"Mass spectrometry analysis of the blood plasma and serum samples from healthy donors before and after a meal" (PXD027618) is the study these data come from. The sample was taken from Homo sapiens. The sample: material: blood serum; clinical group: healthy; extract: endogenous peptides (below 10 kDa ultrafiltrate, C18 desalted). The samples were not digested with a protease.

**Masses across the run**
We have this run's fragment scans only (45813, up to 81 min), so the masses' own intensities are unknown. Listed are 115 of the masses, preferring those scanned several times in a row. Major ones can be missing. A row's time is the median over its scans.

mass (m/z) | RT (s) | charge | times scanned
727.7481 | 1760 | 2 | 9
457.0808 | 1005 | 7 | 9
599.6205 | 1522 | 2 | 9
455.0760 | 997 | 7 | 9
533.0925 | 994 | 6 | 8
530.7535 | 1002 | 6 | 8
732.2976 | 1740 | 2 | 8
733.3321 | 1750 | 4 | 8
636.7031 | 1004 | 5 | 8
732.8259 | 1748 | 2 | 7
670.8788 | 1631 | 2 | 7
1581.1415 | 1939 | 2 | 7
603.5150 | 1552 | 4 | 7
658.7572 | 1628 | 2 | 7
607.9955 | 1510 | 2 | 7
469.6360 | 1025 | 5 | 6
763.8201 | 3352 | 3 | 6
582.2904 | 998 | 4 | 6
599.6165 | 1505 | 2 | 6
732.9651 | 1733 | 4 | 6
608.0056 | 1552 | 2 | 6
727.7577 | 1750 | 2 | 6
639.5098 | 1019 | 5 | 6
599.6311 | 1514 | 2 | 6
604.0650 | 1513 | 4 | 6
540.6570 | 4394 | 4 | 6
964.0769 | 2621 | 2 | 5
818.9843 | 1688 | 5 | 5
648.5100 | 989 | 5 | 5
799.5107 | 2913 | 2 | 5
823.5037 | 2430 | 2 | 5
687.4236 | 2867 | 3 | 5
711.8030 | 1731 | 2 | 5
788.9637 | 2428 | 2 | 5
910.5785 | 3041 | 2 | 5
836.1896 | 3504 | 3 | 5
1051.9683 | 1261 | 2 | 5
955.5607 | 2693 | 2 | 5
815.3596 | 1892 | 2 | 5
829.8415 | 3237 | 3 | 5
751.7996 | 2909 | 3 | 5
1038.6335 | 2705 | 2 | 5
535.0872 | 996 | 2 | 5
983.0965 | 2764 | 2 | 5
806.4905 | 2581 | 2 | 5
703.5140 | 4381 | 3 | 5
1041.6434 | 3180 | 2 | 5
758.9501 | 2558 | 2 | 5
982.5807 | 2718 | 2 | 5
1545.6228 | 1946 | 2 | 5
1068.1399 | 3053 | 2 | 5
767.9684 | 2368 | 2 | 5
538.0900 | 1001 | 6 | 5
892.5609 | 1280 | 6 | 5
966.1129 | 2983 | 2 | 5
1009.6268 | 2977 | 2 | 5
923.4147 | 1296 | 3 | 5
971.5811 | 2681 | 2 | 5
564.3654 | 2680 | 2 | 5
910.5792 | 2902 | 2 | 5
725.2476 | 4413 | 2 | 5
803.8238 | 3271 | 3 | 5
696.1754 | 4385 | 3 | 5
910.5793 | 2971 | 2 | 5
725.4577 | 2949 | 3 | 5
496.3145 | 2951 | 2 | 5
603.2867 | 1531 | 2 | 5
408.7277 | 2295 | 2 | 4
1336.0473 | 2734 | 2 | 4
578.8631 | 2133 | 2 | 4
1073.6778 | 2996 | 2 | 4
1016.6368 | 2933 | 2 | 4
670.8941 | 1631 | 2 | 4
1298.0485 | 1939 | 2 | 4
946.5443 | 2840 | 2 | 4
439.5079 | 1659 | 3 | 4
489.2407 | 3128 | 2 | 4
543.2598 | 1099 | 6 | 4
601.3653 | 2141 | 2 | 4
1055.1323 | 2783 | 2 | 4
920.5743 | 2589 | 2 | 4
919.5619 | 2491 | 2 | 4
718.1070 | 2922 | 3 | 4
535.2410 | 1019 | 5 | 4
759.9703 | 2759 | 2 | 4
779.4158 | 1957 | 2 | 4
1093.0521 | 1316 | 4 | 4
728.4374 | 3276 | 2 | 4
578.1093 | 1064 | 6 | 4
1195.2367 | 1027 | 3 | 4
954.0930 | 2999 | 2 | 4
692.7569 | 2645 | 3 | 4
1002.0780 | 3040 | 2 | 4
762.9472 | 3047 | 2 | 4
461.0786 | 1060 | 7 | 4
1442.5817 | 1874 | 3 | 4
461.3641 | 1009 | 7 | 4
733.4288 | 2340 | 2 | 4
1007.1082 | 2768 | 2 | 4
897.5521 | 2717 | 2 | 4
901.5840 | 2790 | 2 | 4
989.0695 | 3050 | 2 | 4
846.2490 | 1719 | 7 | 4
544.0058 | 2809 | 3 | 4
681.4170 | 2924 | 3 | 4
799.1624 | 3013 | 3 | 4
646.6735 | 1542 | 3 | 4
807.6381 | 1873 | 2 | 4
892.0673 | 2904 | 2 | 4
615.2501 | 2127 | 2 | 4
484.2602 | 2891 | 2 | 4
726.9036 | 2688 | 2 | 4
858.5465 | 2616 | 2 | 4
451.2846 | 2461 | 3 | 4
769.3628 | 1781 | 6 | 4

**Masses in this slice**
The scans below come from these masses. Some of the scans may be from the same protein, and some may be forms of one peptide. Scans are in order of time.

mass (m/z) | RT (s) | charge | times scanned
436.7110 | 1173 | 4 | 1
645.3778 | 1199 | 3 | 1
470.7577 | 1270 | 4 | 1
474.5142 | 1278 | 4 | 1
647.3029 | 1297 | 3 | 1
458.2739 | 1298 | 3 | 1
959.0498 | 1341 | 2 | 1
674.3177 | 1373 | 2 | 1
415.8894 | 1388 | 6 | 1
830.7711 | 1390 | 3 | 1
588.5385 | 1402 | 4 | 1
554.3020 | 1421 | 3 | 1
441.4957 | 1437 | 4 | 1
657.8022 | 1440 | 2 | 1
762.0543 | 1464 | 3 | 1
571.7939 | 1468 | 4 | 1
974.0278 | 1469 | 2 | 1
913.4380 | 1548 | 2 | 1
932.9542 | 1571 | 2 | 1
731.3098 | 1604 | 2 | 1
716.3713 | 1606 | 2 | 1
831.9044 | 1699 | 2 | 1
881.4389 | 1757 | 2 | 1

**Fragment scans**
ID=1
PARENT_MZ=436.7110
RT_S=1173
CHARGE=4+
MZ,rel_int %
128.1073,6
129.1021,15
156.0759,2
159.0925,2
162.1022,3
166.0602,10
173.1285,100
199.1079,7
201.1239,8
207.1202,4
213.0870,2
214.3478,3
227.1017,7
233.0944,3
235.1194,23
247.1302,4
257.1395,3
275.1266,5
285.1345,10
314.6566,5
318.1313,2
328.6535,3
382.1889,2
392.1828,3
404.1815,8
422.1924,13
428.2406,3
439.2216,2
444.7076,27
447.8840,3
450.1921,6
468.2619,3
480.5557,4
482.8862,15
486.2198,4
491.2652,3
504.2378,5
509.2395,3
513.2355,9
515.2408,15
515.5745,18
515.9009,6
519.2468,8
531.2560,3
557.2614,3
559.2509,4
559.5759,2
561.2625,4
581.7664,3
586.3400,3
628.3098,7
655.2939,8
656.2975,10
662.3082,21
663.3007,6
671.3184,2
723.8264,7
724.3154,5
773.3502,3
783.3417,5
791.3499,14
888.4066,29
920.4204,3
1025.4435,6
Ions assigned: {"a2": 173.13, "int. PE-CO": 199.11, "b2": 201.12, "int. PH-CO": 207.12, "int. PD": 213.09, "int. PE": 227.10, "int. PH": 235.12, "int. HH-CO": 247.13, "int. HF-CO": 257.14, "int. HH": 275.13, "int. HF": 285.13, "y3": 318.13, "int. PHF": 382.19, "int. HFH": 422.19, "y8²⁺": 444.71, "y12³⁺": 482.89, "y9-H2O²⁺": 504.24, "y9²⁺": 513.24, "y13³⁺": 515.24, "y13³⁺ M+1": 515.57, "y13³⁺ M+2": 515.90, "int. PHFH": 519.25, "int. HFHH": 559.25, "y5": 561.26, "y10²⁺": 581.77, "y11²⁺": 655.29, "int. PHFHH": 656.30, "y6": 662.31, "y6 M+1": 663.30, "y12²⁺": 723.83, "y7-H2O": 773.35, "y7": 791.35, "y8": 888.41, "y9": 1025.44}
Ranking:
* SLPHFHHPETSRPDS 99%
Source protein: Dematin (DMTN, Q08495)

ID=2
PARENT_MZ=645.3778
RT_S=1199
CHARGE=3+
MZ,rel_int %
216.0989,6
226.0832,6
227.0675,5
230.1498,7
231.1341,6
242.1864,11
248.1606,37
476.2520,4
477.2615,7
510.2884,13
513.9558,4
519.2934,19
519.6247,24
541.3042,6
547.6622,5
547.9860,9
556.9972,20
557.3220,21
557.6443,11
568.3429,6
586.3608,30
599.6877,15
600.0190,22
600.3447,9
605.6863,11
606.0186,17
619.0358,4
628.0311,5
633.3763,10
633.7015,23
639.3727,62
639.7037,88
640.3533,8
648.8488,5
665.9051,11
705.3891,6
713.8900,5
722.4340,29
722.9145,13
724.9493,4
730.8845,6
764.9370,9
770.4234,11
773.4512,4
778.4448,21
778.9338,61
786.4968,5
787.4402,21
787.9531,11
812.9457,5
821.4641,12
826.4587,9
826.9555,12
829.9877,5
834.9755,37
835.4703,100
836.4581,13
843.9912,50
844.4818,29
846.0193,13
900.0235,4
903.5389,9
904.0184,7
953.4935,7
Ions assigned: {"a2": 216.10, "b2-H2O": 226.08, "b2-NH3": 227.07, "y2-H2O": 230.15, "y2-NH3": 231.13, "int. LK": 242.19, "y2": 248.16, "int. SQFL": 476.25, "b9-NH3²⁺": 477.26, "b10-NH3²⁺": 541.30, "precursor-H2O³⁺": 639.37, "precursor-NH3³⁺": 639.70, "b12-NH3²⁺": 648.85, "y12²⁺": 724.95, "b13²⁺": 730.88, "b14-H2O²⁺": 778.44, "b14-NH3²⁺": 778.93, "b14²⁺": 787.44, "b14²⁺ M+1": 787.95, "b15-H2O²⁺": 834.98, "b15-NH3²⁺": 835.47, "y7": 836.46, "b15²⁺": 843.99, "b15²⁺ M+1": 844.48, "y15²⁺": 846.02, "y16²⁺": 903.54, "b9-NH3": 953.49}
Ranking:
* QDGGKSRLKKSQFLIKT 90%
Source protein: Coagulation factor V (F5, P12259)

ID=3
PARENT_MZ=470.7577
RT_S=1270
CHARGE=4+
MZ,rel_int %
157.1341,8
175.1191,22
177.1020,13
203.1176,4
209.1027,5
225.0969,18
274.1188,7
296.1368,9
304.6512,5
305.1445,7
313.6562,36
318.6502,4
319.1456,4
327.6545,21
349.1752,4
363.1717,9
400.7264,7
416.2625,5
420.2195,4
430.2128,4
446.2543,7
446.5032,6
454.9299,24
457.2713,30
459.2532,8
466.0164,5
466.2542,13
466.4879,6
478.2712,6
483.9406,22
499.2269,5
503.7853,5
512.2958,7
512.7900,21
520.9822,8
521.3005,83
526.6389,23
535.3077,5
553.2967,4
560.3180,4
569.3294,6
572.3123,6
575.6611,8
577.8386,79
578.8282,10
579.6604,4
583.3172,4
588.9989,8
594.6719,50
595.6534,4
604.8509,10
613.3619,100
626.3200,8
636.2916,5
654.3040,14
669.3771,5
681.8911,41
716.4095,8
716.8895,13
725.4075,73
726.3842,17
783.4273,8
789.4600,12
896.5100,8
Ions assigned: {"a2": 157.13, "y1": 175.12, "precursor-H2O⁴⁺": 466.25, "y9-H2O²⁺": 503.79, "b10-H2O²⁺": 512.30, "y9²⁺": 512.79, "b10²⁺": 521.30, "b11-NH3²⁺": 569.33, "b11²⁺": 577.84, "y11²⁺": 604.85, "y12²⁺": 669.38, "y6": 726.38, "y8": 896.51}
Ranking:
* IATKEELAQGIDIPEPR 90%
Source protein: Double homeobox protein 1 (DUX1, O43812) (or a close relative)

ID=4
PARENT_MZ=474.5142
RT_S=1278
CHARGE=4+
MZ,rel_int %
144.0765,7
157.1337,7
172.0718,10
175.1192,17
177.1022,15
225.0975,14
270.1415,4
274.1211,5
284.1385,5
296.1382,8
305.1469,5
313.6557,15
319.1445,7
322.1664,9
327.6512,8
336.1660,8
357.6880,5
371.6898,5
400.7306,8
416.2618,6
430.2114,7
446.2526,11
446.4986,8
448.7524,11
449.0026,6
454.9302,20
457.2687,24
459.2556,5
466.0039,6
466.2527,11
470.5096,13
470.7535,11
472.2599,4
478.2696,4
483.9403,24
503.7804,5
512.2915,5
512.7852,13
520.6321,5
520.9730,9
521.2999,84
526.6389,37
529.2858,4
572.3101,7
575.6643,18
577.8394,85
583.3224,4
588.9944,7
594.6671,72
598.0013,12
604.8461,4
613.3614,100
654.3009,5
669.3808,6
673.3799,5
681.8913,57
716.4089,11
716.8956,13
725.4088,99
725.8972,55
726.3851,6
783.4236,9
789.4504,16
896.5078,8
Ions assigned: none made
Ranking: not identified

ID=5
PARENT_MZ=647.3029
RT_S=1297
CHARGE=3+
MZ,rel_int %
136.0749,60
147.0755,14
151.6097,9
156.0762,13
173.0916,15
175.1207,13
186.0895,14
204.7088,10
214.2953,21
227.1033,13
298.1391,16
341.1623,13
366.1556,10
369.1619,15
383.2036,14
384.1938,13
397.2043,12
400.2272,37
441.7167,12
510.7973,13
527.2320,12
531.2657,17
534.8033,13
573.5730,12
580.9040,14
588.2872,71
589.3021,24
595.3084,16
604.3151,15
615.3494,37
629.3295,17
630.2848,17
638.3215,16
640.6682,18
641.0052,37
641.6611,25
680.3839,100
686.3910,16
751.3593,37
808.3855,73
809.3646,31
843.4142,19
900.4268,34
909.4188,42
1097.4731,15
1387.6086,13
Ions assigned: {"immonium Y": 136.07, "y1": 147.08, "y3-NH3": 383.20, "y3": 400.23, "b10-H2O²⁺": 441.72, "y4": 531.27, "y5": 588.29, "y6": 751.36, "y7": 808.39, "b9": 843.41, "b10": 900.43, "y8": 909.42, "y10": 1097.47}
Ranking:
* GTNRGASQAGMTGYGMPRQ 99%
Source protein: Transgelin-2 (TAGLN2, P37802)

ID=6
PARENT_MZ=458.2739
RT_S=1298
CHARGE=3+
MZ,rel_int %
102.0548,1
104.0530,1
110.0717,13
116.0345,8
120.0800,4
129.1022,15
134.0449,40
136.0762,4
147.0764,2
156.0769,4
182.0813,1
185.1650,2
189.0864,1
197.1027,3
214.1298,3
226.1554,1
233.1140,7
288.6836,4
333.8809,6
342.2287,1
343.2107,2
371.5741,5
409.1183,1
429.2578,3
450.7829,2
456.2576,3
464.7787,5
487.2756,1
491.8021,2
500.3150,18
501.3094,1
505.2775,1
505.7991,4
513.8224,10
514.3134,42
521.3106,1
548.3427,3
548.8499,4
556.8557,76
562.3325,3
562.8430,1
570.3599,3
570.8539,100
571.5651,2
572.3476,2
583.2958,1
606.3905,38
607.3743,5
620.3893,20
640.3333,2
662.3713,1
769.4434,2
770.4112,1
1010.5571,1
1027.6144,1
Ions assigned: {"y1-H2O": 116.03, "y1": 134.04, "immonium Y": 136.08, "b2-NH3": 197.10, "b2": 214.13, "y2": 233.11, "b3": 342.23, "b7²⁺": 429.26, "b8-NH3²⁺": 456.26, "b8²⁺": 464.78, "b4-H2O": 487.28, "b9-NH3²⁺": 505.80, "b9²⁺": 514.31, "b10-NH3²⁺": 562.33, "b10-NH3²⁺ M+1": 562.84, "b10²⁺": 570.85, "b11²⁺": 620.39, "b9": 1027.61}
Ranking:
* GRKYVPRAVLVD 99%
Source protein: Tubulin beta-1 chain (TUBB1, Q9H4B7)

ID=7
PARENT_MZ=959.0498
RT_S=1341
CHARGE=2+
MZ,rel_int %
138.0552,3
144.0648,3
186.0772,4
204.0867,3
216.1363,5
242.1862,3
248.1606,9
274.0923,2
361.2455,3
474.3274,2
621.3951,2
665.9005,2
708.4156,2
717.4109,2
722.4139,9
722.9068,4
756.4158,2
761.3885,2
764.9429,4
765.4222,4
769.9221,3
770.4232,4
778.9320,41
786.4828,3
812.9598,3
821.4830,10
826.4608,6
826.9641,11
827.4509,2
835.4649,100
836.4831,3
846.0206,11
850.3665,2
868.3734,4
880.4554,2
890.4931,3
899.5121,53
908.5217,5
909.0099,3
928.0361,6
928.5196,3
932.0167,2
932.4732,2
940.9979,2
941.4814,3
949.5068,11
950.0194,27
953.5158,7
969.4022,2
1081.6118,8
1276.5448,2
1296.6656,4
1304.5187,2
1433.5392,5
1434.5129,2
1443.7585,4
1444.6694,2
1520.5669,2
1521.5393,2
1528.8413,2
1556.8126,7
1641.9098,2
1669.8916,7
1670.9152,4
Compared with scan 2, this peptide measures about 17.03 Da lighter. The peaks in common include scan 2's y2 and y15²⁺. Moved by the same mass, divided by the ion's charge: that scan's b14²⁺ to 778.93, b15²⁺ to 835.46.
Ions assigned: {"int. KS": 216.14, "int. LK": 242.19, "y2": 248.16, "y3": 361.25, "y4": 474.33, "y5": 621.40, "b14-H2O²⁺": 769.92, "b14-NH3²⁺": 770.42, "b14²⁺": 778.93, "b15-H2O²⁺": 826.46, "b15-NH3²⁺": 826.96, "b15²⁺": 835.46, "y7": 836.48, "y15²⁺": 846.02, "b16-H2O²⁺": 890.49, "b16²⁺": 899.51, "precursor-H2O²⁺": 950.02, "b9": 953.52, "b10": 1081.61, "b12": 1296.67, "b13": 1443.76, "a14": 1528.84, "b14": 1556.81, "b15": 1669.89, "b15 M+1": 1670.92}
Ranking:
* (-17.03)-QDGGKSRLKKSQFLIKT 99%
Source protein: Coagulation factor V (F5, P12259)

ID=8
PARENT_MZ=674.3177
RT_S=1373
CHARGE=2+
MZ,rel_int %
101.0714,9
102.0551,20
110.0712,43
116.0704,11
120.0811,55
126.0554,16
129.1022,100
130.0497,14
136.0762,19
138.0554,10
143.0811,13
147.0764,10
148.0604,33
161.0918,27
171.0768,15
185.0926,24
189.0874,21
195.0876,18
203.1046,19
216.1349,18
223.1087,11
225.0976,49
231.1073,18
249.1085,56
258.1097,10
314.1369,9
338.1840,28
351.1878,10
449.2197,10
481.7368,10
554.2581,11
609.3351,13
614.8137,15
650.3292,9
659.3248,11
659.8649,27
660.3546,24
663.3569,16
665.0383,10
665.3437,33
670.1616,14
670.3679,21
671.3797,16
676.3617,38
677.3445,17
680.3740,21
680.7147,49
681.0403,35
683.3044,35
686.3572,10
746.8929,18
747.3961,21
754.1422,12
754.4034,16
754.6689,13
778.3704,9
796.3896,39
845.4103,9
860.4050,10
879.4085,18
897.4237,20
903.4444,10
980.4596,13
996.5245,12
Ions assigned: {"immonium E": 102.06, "immonium H": 110.07, "y1-H2O": 130.05, "y1": 148.06, "b2": 225.10, "y2": 249.11, "b3": 338.18, "b8²⁺": 449.22, "b5": 554.26, "y6": 665.34, "b6": 683.30, "b7-H2O": 778.37, "b7": 796.39, "b8-H2O": 879.41, "b8": 897.42, "b9-H2O": 980.46}
Ranking:
* SHISEELTTTTE 99%
Source protein: Beta-parvin (PARVB, Q9HBI1)

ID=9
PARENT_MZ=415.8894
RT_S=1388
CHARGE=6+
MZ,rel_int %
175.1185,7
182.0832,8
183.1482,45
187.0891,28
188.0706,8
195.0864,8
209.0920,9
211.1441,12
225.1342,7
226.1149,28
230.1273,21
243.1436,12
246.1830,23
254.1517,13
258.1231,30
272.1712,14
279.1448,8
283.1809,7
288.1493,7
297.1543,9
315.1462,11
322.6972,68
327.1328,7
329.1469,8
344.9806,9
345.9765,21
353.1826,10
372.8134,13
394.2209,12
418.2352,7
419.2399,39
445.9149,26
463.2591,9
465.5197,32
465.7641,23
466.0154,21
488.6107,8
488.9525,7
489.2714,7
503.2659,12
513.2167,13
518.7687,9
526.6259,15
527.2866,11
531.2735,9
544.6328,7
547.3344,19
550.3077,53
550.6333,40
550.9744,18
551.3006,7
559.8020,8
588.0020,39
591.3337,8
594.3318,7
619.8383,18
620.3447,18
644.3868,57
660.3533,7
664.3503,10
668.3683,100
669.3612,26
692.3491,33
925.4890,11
Ions assigned: {"y1": 175.12, "int. PL-CO": 183.15, "int. GH": 195.09, "int. PL": 211.14, "a2": 230.13, "int. NK": 243.14, "b2": 258.12, "y2": 272.17, "int. KPG": 283.18, "b3": 315.15, "y5²⁺": 322.70, "y3": 419.24, "y12³⁺": 445.91, "y8²⁺": 463.26, "y13³⁺": 488.61, "y13³⁺ M+1": 488.95, "b5-H2O": 513.22, "y9-NH3²⁺": 518.77, "y14³⁺": 526.63, "y9²⁺": 527.29, "y4": 547.33, "y15³⁺": 550.31, "y15³⁺ M+1": 550.63, "y15³⁺ M+2": 550.97, "y15³⁺ M+3": 551.30, "y16³⁺": 588.00, "y10²⁺": 591.33, "y11²⁺": 619.84, "y17³⁺": 620.34, "y5": 644.39, "y12²⁺": 668.37, "y8": 925.49}
Ranking:
* AWGESTPLANKPGKQSGHPKFPR 99%
Source protein: Coagulation factor V (F5, P12259)

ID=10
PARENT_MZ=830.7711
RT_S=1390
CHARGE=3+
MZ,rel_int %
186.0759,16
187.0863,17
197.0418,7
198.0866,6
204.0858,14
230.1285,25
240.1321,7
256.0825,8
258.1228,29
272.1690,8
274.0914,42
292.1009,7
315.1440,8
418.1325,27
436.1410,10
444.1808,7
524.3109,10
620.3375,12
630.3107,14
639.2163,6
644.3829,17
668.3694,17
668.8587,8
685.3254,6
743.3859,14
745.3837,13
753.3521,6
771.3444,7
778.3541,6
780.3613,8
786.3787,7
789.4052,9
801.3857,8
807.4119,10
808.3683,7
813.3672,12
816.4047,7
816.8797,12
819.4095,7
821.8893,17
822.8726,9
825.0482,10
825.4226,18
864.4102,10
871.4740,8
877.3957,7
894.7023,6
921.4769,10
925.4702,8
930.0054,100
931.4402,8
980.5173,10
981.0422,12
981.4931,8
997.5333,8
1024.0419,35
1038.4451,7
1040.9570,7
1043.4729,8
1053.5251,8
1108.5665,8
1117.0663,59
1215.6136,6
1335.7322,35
Same neutral mass as scan 9, at another charge and at about the same time. Shared peaks include scan 9's b2, b3, y2, y5, y8 and y12²⁺.
Ions assigned: {"a2": 230.13, "b2": 258.12, "y2": 272.17, "b3": 315.14, "b4": 444.18, "int. PLANK": 524.31, "y5": 644.38, "y12²⁺": 668.37, "y14²⁺": 789.41, "y15-NH3²⁺": 816.40, "y17-NH3²⁺": 921.48, "y8": 925.47, "y17²⁺": 930.01, "y18²⁺": 980.52, "y19²⁺": 1024.04, "y9": 1053.53, "y21-NH3²⁺": 1108.57, "y21²⁺": 1117.07, "y12": 1335.73}
Ranking:
* AWGESTPLANKPGKQSGHPKFPR 99%
Source protein: Coagulation factor V (F5, P12259)

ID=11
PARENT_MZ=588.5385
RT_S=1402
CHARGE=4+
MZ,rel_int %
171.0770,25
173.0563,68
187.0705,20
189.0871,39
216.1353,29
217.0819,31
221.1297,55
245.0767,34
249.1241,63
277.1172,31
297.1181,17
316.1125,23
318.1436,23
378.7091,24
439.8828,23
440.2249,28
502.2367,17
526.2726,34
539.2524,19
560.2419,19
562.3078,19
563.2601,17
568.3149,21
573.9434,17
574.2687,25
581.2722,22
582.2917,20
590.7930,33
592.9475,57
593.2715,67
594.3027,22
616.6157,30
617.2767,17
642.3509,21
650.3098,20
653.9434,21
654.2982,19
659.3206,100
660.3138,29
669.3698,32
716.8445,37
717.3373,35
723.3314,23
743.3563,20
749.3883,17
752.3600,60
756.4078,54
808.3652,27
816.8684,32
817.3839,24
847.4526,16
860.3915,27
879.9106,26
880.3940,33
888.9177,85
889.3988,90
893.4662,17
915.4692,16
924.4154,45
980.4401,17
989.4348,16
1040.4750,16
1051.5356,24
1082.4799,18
Ions assigned: {"y10²⁺": 526.27, "y11-NH3²⁺": 582.29, "y11²⁺": 590.79, "y5": 593.27, "y14²⁺": 749.39, "b17²⁺": 879.91, "y8": 893.47, "b18²⁺": 915.47, "y10": 1051.54}
Ranking:
* KEEGEPLALTCEASKATAQHTH 60%
Source protein: Immunoglobulin superfamily member 2 (CD101, Q93033), if the peptide is right

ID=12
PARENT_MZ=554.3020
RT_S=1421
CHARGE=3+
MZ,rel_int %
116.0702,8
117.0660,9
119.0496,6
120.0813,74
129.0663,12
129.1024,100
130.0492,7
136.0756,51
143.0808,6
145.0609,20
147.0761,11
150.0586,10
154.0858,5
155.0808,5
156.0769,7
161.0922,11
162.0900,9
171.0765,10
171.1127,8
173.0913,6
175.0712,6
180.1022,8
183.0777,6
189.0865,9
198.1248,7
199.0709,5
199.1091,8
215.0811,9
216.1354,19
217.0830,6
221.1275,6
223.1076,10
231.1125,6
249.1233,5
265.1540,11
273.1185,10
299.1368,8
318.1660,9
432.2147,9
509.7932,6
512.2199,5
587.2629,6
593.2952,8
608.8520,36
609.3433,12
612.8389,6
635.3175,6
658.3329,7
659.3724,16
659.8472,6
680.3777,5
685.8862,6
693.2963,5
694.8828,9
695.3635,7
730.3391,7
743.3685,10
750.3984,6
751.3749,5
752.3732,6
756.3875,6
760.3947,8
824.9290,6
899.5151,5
Ions assigned: {"a2": 117.07, "immonium F": 120.08, "b2": 145.06, "b3": 273.12, "y3": 318.17, "y9²⁺": 509.79, "y11²⁺": 608.85, "y11²⁺ M+1": 609.34, "y12²⁺": 659.37, "y13-H2O²⁺": 685.89, "y13²⁺": 694.88, "b8": 730.34, "y14-NH3²⁺": 750.40}
Ranking:
* SGQATPTSPIKKFPTT 90%
Source protein: Protein phosphatase 1 regulatory subunit 12A (PPP1R12A, O14974)

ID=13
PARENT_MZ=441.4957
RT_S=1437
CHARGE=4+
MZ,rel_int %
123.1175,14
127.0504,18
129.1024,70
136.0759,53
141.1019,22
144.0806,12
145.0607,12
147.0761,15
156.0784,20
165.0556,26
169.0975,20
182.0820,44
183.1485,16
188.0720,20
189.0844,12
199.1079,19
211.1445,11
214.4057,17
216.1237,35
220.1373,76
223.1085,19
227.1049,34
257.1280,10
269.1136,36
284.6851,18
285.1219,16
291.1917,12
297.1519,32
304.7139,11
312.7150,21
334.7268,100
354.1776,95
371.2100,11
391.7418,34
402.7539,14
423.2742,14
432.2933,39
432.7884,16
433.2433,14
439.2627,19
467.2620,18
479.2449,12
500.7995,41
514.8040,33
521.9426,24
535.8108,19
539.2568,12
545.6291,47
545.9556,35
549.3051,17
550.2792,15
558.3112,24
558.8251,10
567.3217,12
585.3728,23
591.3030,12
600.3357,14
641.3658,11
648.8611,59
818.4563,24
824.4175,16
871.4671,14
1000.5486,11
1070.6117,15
Ions assigned: {"immonium Y": 136.08, "a2": 141.10, "b2": 169.10, "y1": 182.08, "int. AQG": 257.13, "y2": 269.11, "b3": 297.15, "b4": 354.18, "a5": 439.26, "b5": 467.26, "y4": 479.24, "y9²⁺": 535.81, "y10²⁺": 600.34, "y11²⁺": 648.86, "y7": 871.47, "y9": 1070.61}
Ranking:
* PAQGIPEAKVRHPLSY 99%
Source protein: V-type immunoglobulin domain-containing suppressor of T-cell activation (VSIR, Q9H7M9)

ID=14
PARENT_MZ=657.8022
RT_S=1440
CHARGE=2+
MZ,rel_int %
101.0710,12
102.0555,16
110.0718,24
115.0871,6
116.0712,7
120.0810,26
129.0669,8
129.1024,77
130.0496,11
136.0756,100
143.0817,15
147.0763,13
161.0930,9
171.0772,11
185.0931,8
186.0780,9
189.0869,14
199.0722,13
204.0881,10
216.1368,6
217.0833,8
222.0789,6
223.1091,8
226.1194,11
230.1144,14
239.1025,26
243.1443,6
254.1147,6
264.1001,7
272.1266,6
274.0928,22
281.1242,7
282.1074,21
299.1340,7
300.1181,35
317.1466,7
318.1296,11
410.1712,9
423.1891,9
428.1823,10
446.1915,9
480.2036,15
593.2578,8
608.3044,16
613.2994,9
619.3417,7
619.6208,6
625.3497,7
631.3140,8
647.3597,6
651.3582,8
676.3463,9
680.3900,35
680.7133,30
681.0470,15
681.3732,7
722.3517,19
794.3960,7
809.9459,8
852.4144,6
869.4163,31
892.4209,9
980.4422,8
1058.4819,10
Ions assigned: {"immonium Q": 101.07, "a1": 102.06, "immonium F": 120.08, "b1": 130.05, "immonium Y": 136.08, "int. PS": 185.09, "a2": 189.09, "b2-H2O": 199.07, "b2": 217.08, "int. TQ": 230.11, "y2": 239.10, "int. NK": 243.14, "int. STQ-H2O": 299.13, "b3-H2O": 300.12, "int. STQ": 317.15, "b3": 318.13, "y4": 423.19, "b4-H2O": 428.18, "b4": 446.19, "y5": 480.20, "b5": 593.26, "y6": 608.30, "y7": 722.35, "y8": 869.42, "b8": 892.42, "y9-NH3": 980.44, "b10-H2O": 1058.48}
Ranking:
* (+42.01)-SSTQFNKGPSYG 99%
Source protein: Calponin-2 (CNN2, Q99439)

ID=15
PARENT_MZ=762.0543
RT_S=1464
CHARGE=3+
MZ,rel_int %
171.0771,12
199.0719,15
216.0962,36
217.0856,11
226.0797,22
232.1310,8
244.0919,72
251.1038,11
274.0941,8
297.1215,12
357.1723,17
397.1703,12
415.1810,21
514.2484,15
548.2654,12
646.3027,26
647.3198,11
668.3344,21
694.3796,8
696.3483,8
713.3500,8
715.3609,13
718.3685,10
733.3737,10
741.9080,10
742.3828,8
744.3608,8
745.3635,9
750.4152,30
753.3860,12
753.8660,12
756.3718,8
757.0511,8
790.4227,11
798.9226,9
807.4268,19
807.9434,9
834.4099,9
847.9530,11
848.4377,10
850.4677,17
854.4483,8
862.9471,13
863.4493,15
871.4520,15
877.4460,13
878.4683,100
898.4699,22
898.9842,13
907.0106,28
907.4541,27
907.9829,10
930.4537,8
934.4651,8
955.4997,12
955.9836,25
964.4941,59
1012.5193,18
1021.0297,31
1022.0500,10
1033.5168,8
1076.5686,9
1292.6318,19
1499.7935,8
Ions assigned: {"a2": 216.10, "y2-NH3": 217.09, "b2-H2O": 226.08, "b2": 244.09, "b3": 357.17, "y5": 548.27, "y13-NH3²⁺": 741.91, "y13²⁺": 750.42, "precursor-NH3³⁺": 756.37, "y14-NH3²⁺": 798.92, "y14²⁺": 807.43, "y15-NH3²⁺": 862.95, "y15-NH3²⁺ M+1": 863.45, "y15²⁺": 871.45, "y8": 877.45, "y16-NH3²⁺": 898.47, "y16-NH3²⁺ M+1": 898.98, "y16²⁺": 907.01, "y17-H2O²⁺": 955.50, "y17-NH3²⁺": 955.98, "y17²⁺": 964.49, "y18-NH3²⁺": 1012.52, "y18²⁺": 1021.03, "y9": 1033.52, "b19²⁺": 1076.57, "y13": 1499.79}
Ranking:
* NEIDAQNPQIKRITDKADTN 99%
Source protein: Synaptosomal-associated protein 23 (SNAP23, O00161)

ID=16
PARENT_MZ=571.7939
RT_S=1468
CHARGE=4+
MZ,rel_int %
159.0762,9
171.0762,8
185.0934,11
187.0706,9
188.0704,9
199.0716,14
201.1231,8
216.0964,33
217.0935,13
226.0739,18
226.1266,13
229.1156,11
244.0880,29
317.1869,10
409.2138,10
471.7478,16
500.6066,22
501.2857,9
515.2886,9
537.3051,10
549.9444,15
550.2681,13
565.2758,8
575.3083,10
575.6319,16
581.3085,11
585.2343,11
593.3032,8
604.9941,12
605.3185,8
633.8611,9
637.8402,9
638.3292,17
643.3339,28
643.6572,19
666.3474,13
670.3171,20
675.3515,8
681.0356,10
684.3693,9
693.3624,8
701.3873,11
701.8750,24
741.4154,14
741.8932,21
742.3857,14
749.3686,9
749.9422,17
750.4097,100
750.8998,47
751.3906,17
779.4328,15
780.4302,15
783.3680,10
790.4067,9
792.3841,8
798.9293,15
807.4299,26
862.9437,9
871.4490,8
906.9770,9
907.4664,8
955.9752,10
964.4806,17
The same neutral mass as scan 15, in a different charge state and at about the same time. Shared peaks include that scan's b2, y13²⁺, y14²⁺, y15²⁺ and y17²⁺.
Ions assigned: {"int. DA-CO": 159.08, "int. DA": 187.07, "int. ID-CO": 201.12, "a2": 216.10, "b2-H2O": 226.07, "int. ID": 229.12, "b2": 244.09, "y13³⁺": 500.61, "y10²⁺": 581.31, "y16³⁺": 604.99, "y16³⁺ M+1": 605.32, "y11²⁺": 637.84, "y17³⁺": 643.33, "y17³⁺ M+1": 643.66, "y18³⁺": 681.04, "b18³⁺": 684.37, "y12-NH3²⁺": 693.36, "y12²⁺": 701.88, "y13-H2O²⁺": 741.42, "y13-NH3²⁺": 741.89, "y13-NH3²⁺ M+1": 742.39, "y13²⁺": 750.41, "y13²⁺ M+1": 750.90, "y13²⁺ M+2": 751.39, "y14-NH3²⁺": 798.93, "y14²⁺": 807.43, "y15-NH3²⁺": 862.94, "y15²⁺": 871.45, "y16²⁺": 906.98, "y16²⁺ M+1": 907.47, "y17-NH3²⁺": 955.98, "y17²⁺": 964.48}
Ranking:
* NEIDAQNPQIKRITDKADTN 99%
Source protein: Synaptosomal-associated protein 23 (SNAP23, O00161)

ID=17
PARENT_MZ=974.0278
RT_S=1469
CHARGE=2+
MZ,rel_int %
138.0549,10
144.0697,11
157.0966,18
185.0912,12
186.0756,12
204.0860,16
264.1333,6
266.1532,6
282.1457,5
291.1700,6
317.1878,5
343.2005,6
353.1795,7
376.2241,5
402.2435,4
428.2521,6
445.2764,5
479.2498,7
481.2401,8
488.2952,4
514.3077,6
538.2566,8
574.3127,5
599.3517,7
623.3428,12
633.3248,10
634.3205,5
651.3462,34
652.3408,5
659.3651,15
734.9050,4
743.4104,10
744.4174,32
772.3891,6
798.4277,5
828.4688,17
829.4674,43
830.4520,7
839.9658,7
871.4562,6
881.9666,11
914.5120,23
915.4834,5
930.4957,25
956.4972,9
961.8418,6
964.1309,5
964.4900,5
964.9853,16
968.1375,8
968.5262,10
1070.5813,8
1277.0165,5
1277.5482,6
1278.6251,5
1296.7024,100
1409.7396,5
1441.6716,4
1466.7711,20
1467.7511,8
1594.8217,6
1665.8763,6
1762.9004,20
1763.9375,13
Relative to scan 13, the neutral mass is about 184.09 Da heavier. Recurring here: scan 13's y4 and y7. Moved by the same mass: that scan's b2 to 353.18 (b4 here), b3 to 481.24 (b5 here), b4 to 538.26 (b6 here), b5 to 651.35 (b7 here).
Ions assigned: {"a2": 157.10, "b2": 185.09, "b3-H2O": 264.13, "b3": 282.15, "b4": 353.18, "y4": 479.25, "b5": 481.24, "b6": 538.26, "a7": 623.34, "b7-H2O": 633.32, "b7-NH3": 634.32, "b7": 651.35, "b7 M+1": 652.34, "b14²⁺": 734.91, "y6": 772.39, "b16²⁺": 839.97, "y7": 871.46, "y16²⁺": 881.97, "y17²⁺": 930.50, "precursor-H2O²⁺": 964.99, "y9": 1070.58, "y11": 1296.70, "y12": 1409.74, "y13": 1466.77, "y13 M+1": 1467.75, "y14": 1594.82, "y15": 1665.88, "y16": 1762.90}
Ranking:
* SPPAQGIPEAKVRHPLSY 99%
Source protein: V-type immunoglobulin domain-containing suppressor of T-cell activation (VSIR, Q9H7M9)

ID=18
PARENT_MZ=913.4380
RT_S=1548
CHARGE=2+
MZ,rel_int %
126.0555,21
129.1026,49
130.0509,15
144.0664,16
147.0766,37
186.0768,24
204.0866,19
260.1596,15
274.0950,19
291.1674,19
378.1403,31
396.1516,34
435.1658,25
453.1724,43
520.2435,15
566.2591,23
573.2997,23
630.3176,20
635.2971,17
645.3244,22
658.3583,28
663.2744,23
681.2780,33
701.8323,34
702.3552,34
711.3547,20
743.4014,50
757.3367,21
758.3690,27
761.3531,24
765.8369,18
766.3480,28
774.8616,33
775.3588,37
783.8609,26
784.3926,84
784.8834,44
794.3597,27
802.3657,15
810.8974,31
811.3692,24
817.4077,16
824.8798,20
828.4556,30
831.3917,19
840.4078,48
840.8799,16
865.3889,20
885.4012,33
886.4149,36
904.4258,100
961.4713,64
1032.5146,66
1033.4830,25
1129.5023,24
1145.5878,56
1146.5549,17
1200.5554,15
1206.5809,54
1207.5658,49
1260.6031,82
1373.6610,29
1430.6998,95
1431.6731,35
Ions assigned: {"y1-NH3": 130.05, "y1": 147.08, "y2": 260.16, "b3-H2O": 378.14, "b3": 396.15, "b4-H2O": 435.17, "b4": 453.17, "b5": 566.26, "y12²⁺": 573.30, "b6-H2O": 663.27, "b6": 681.28, "b16-H2O²⁺": 774.86, "b16-NH3²⁺": 775.36, "b16²⁺": 783.86, "y16²⁺": 784.39, "y16²⁺ M+1": 784.88, "b7": 794.36, "y8": 817.41, "b17-H2O²⁺": 831.39, "b17²⁺": 840.41, "b8": 865.39, "y9-H2O": 886.41, "y9": 904.43, "y10": 961.47, "y11": 1032.51, "y12": 1145.59, "y13": 1260.60, "y14": 1373.66, "y15": 1430.70}
Ranking:
* EEHGIDLAGSDRGASALQ 99%
Source protein: Tubulin beta-1 chain (TUBB1, Q9H4B7)

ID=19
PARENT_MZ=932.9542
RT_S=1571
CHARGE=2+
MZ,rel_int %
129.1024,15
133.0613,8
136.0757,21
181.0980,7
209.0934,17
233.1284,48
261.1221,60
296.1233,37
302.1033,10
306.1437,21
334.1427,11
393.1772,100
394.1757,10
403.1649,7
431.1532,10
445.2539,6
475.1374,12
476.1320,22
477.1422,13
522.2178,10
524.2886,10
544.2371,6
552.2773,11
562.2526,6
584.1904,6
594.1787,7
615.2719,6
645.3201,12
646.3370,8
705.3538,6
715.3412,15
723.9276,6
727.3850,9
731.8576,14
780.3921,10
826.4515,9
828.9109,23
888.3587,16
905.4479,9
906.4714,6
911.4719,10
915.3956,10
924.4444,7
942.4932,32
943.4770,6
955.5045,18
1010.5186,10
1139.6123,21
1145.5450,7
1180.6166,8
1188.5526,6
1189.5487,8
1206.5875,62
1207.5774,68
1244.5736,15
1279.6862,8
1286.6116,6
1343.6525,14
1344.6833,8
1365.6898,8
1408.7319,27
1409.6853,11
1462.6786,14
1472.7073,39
Ions assigned: {"y1": 133.06, "immonium Y": 136.08, "y2": 296.12, "a3": 306.14, "b3": 334.14, "y3": 393.18, "y3 M+1": 394.18, "y4": 522.22, "b6": 615.27, "b9-H2O": 911.47, "precursor-NH3²⁺": 924.44, "b11": 1145.55, "b12-CH4SO": 1180.62, "b12": 1244.57, "b13-CH4SO": 1279.69, "b13": 1343.65, "b14-CH4SO": 1408.73, "b14": 1472.71}
Ranking:
* SVM(+15.99)PSPKVSDTVVEPYN 99%
Source protein: Tubulin beta-1 chain (TUBB1, Q9H4B7) (or a close relative)

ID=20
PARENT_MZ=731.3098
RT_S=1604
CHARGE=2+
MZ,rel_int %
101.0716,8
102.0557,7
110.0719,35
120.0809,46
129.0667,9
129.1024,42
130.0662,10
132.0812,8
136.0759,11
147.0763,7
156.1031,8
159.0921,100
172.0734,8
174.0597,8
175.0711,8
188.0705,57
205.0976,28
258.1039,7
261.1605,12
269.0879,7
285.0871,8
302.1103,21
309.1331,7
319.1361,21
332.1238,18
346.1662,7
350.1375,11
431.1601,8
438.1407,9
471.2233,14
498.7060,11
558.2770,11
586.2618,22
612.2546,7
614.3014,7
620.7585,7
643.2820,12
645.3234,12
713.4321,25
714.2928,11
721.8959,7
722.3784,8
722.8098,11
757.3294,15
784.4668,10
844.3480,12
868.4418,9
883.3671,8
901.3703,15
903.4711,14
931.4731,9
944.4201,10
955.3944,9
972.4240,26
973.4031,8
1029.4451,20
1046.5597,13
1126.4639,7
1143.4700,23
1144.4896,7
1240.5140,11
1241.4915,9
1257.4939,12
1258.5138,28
Ions assigned: {"int. GA-CO": 101.07, "immonium H": 110.07, "immonium F": 120.08, "int. GA": 129.07, "immonium W": 159.09, "int. GN": 172.07, "a2": 175.07, "y1": 205.10, "y2-NH3": 302.11, "int. HGN": 309.13, "y2": 319.14, "b3-H2O": 332.12, "b3": 350.14, "y10-NH3²⁺": 498.71, "b5": 586.26, "b13-NH3²⁺": 620.76, "b6": 643.28, "precursor-NH3²⁺": 722.81, "b7": 757.33, "b8": 844.35, "b9-H2O": 883.37, "b9": 901.37, "a10": 944.42, "b10-NH3": 955.39, "b10": 972.42, "b11": 1029.45, "b12-NH3": 1126.46, "b12": 1143.47, "b12 M+1": 1144.49, "b13-NH3": 1240.51, "b13": 1257.49}
Ranking:
* DSFVHGNSGAGNNW 99%
Source protein: Tubulin beta-1 chain (TUBB1, Q9H4B7)

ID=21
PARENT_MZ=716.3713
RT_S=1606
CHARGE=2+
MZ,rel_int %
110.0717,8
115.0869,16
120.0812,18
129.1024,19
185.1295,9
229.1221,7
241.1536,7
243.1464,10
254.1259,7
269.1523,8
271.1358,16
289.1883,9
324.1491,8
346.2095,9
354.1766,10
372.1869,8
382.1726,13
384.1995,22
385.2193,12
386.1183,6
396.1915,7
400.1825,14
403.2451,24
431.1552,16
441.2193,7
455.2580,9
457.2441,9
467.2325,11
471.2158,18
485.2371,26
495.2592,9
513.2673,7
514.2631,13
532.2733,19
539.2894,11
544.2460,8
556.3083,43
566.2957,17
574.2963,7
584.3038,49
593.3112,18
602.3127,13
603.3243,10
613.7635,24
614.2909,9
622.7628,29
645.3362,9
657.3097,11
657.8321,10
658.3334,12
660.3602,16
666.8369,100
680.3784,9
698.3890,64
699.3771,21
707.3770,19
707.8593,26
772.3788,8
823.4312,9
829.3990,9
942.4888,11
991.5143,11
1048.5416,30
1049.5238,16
Ions assigned: {"y2-H2O": 229.12, "b3": 384.20, "y3-H2O": 385.22, "b4": 441.22, "b11-H2O²⁺": 584.30, "b11²⁺": 593.31, "b12²⁺": 657.83, "b12²⁺ M+1": 658.33, "y6": 660.36, "precursor-H2O²⁺": 707.38, "precursor-NH3²⁺": 707.86, "b7": 772.38, "y7": 823.43, "b8": 829.40, "b9": 942.49, "y9": 991.51, "y10": 1048.54}
Ranking:
* (+42.01)-ANRGPAYGLSREV 99%
Source protein: Transgelin-2 (TAGLN2, P37802)

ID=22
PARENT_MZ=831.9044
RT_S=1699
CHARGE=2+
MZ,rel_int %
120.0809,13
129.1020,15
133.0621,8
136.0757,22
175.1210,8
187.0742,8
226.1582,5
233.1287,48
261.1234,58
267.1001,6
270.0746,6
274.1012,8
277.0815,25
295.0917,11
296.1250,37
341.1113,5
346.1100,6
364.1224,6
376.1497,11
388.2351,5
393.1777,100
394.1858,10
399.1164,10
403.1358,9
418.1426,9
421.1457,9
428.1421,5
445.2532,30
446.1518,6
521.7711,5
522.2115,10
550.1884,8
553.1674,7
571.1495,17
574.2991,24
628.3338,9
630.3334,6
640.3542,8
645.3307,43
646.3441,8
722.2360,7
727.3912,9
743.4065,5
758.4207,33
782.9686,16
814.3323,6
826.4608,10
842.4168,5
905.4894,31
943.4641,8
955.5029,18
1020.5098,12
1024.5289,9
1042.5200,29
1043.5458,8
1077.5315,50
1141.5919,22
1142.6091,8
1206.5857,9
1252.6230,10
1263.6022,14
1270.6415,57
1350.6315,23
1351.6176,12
Relative to scan 19, this peptide measures about 202.10 Da lighter. Shared peaks include that scan's y1, y2, y3 and y4. Shifted by that mass: scan 19's b11 to 943.46 (b9 here).
Ions assigned: {"y1": 133.06, "immonium Y": 136.08, "y2": 296.13, "y3-NH3": 376.15, "y3": 393.18, "y3 M+1": 394.19, "b10²⁺": 521.77, "y4": 522.21, "int. PKVSDT": 628.33, "b6": 640.35, "b7": 727.39, "b8": 842.42, "b9": 943.46, "b10-H2O": 1024.53, "b10": 1042.52, "b11": 1141.59, "b11 M+1": 1142.61, "b12-H2O": 1252.62, "b12": 1270.64}
Ranking:
* MPSPKVSDTVVEPYN 99%
Source protein: Tubulin beta-1 chain (TUBB1, Q9H4B7) (or a close relative)

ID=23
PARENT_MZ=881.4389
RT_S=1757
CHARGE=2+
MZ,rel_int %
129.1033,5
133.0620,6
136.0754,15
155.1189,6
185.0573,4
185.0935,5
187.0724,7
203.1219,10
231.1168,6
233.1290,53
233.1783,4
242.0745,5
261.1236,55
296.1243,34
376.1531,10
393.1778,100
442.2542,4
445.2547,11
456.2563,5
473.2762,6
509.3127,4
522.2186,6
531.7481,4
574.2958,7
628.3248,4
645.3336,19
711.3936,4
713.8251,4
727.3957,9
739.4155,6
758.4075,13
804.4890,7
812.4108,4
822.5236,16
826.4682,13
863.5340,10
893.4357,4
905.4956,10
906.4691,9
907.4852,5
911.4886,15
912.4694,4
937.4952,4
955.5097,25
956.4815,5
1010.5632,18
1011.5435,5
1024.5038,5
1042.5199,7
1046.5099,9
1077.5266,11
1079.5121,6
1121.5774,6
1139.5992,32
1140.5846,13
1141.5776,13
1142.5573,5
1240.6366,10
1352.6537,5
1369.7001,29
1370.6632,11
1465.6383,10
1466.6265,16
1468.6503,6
Compared with scan 22, the neutral mass is about 99.07 Da heavier. Shared peaks include scan 22's y1, y2, y3 and y4. Shifted by that mass: that scan's b6 to 739.42 (b7 here), b7 to 826.47 (b8 here), b9 to 1042.52 (b10 here), b10 to 1141.58 (b11 here), b11 to 1240.64 (b12 here).
Ions assigned: {"y1": 133.06, "immonium Y": 136.08, "a2": 203.12, "b2": 231.12, "y2": 296.12, "y3-NH3": 376.15, "y3": 393.18, "int. PSPKV": 509.31, "y4": 522.22, "int. PKVSDT": 628.32, "b7": 739.42, "b8": 826.47, "b10-H2O": 1024.50, "b10": 1042.52, "b11": 1141.58, "b12": 1240.64, "b13-NH3": 1352.65, "b13": 1369.70}
Ranking:
* VMPSPKVSDTVVEPYN 99%
Source protein: Tubulin beta-1 chain (TUBB1, Q9H4B7) (or a close relative)

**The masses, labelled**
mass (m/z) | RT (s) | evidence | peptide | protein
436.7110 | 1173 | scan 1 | SLPHFHHPETSRPDS | DMTN
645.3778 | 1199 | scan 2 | QDGGKSRLKKSQFLIKT | F5
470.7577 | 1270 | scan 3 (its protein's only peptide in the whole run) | IATKEELAQGIDIPEPR | DUX1 (or a close relative) (rests on one peptide)
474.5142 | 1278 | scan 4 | unknown | -
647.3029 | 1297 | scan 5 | GTNRGASQAGMTGYGMPRQ | TAGLN2
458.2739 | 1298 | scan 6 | GRKYVPRAVLVD | TUBB1
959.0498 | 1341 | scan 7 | (-17.03)-QDGGKSRLKKSQFLIKT | F5
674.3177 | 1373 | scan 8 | SHISEELTTTTE | PARVB
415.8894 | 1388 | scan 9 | AWGESTPLANKPGKQSGHPKFPR | F5
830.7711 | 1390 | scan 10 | AWGESTPLANKPGKQSGHPKFPR | F5
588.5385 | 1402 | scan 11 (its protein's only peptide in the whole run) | KEEGEPLALTCEASKATAQHTH (uncertain) | CD101, if the peptide is right (rests on one peptide)
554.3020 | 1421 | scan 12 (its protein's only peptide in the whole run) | SGQATPTSPIKKFPTT | PPP1R12A (rests on one peptide)
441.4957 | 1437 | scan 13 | PAQGIPEAKVRHPLSY | VSIR
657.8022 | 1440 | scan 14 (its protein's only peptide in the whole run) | (+42.01)-SSTQFNKGPSYG | CNN2 (rests on one peptide)
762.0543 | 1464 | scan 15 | NEIDAQNPQIKRITDKADTN | SNAP23
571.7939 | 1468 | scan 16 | NEIDAQNPQIKRITDKADTN | SNAP23
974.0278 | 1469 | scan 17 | SPPAQGIPEAKVRHPLSY | VSIR
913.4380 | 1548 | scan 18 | EEHGIDLAGSDRGASALQ | TUBB1
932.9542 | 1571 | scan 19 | SVM(+15.99)PSPKVSDTVVEPYN | TUBB1 (or a close relative)
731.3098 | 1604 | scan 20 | DSFVHGNSGAGNNW | TUBB1
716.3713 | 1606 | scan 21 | (+42.01)-ANRGPAYGLSREV | TAGLN2
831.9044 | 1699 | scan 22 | MPSPKVSDTVVEPYN | TUBB1 (or a close relative)
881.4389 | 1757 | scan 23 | VMPSPKVSDTVVEPYN | TUBB1 (or a close relative)

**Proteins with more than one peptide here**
- Scans 2, 7, 9 and 10: 2 peptides of Coagulation factor V (F5, P12259). These scans cover residues 981-1003 and 1013-1029 of its 2224 residues.
- Scans 5 and 21: 2 peptides of Transgelin-2 (TAGLN2, P37802). These scans cover residues 2-14 and 179-197 of its 199 residues.
- Scans 6, 18, 19, 20, 22 and 23: 6 peptides of Tubulin beta-1 chain (TUBB1, Q9H4B7). These scans cover residues 26-43, 56-67, 88-101 and 168-184 of its 451 residues. 3 of the peptides could also come from a close relative.
- Scans 13 and 17: 2 peptides of V-type immunoglobulin domain-containing suppressor of T-cell activation (VSIR, Q9H7M9). These scans cover residues 248-265 of its 311 residues.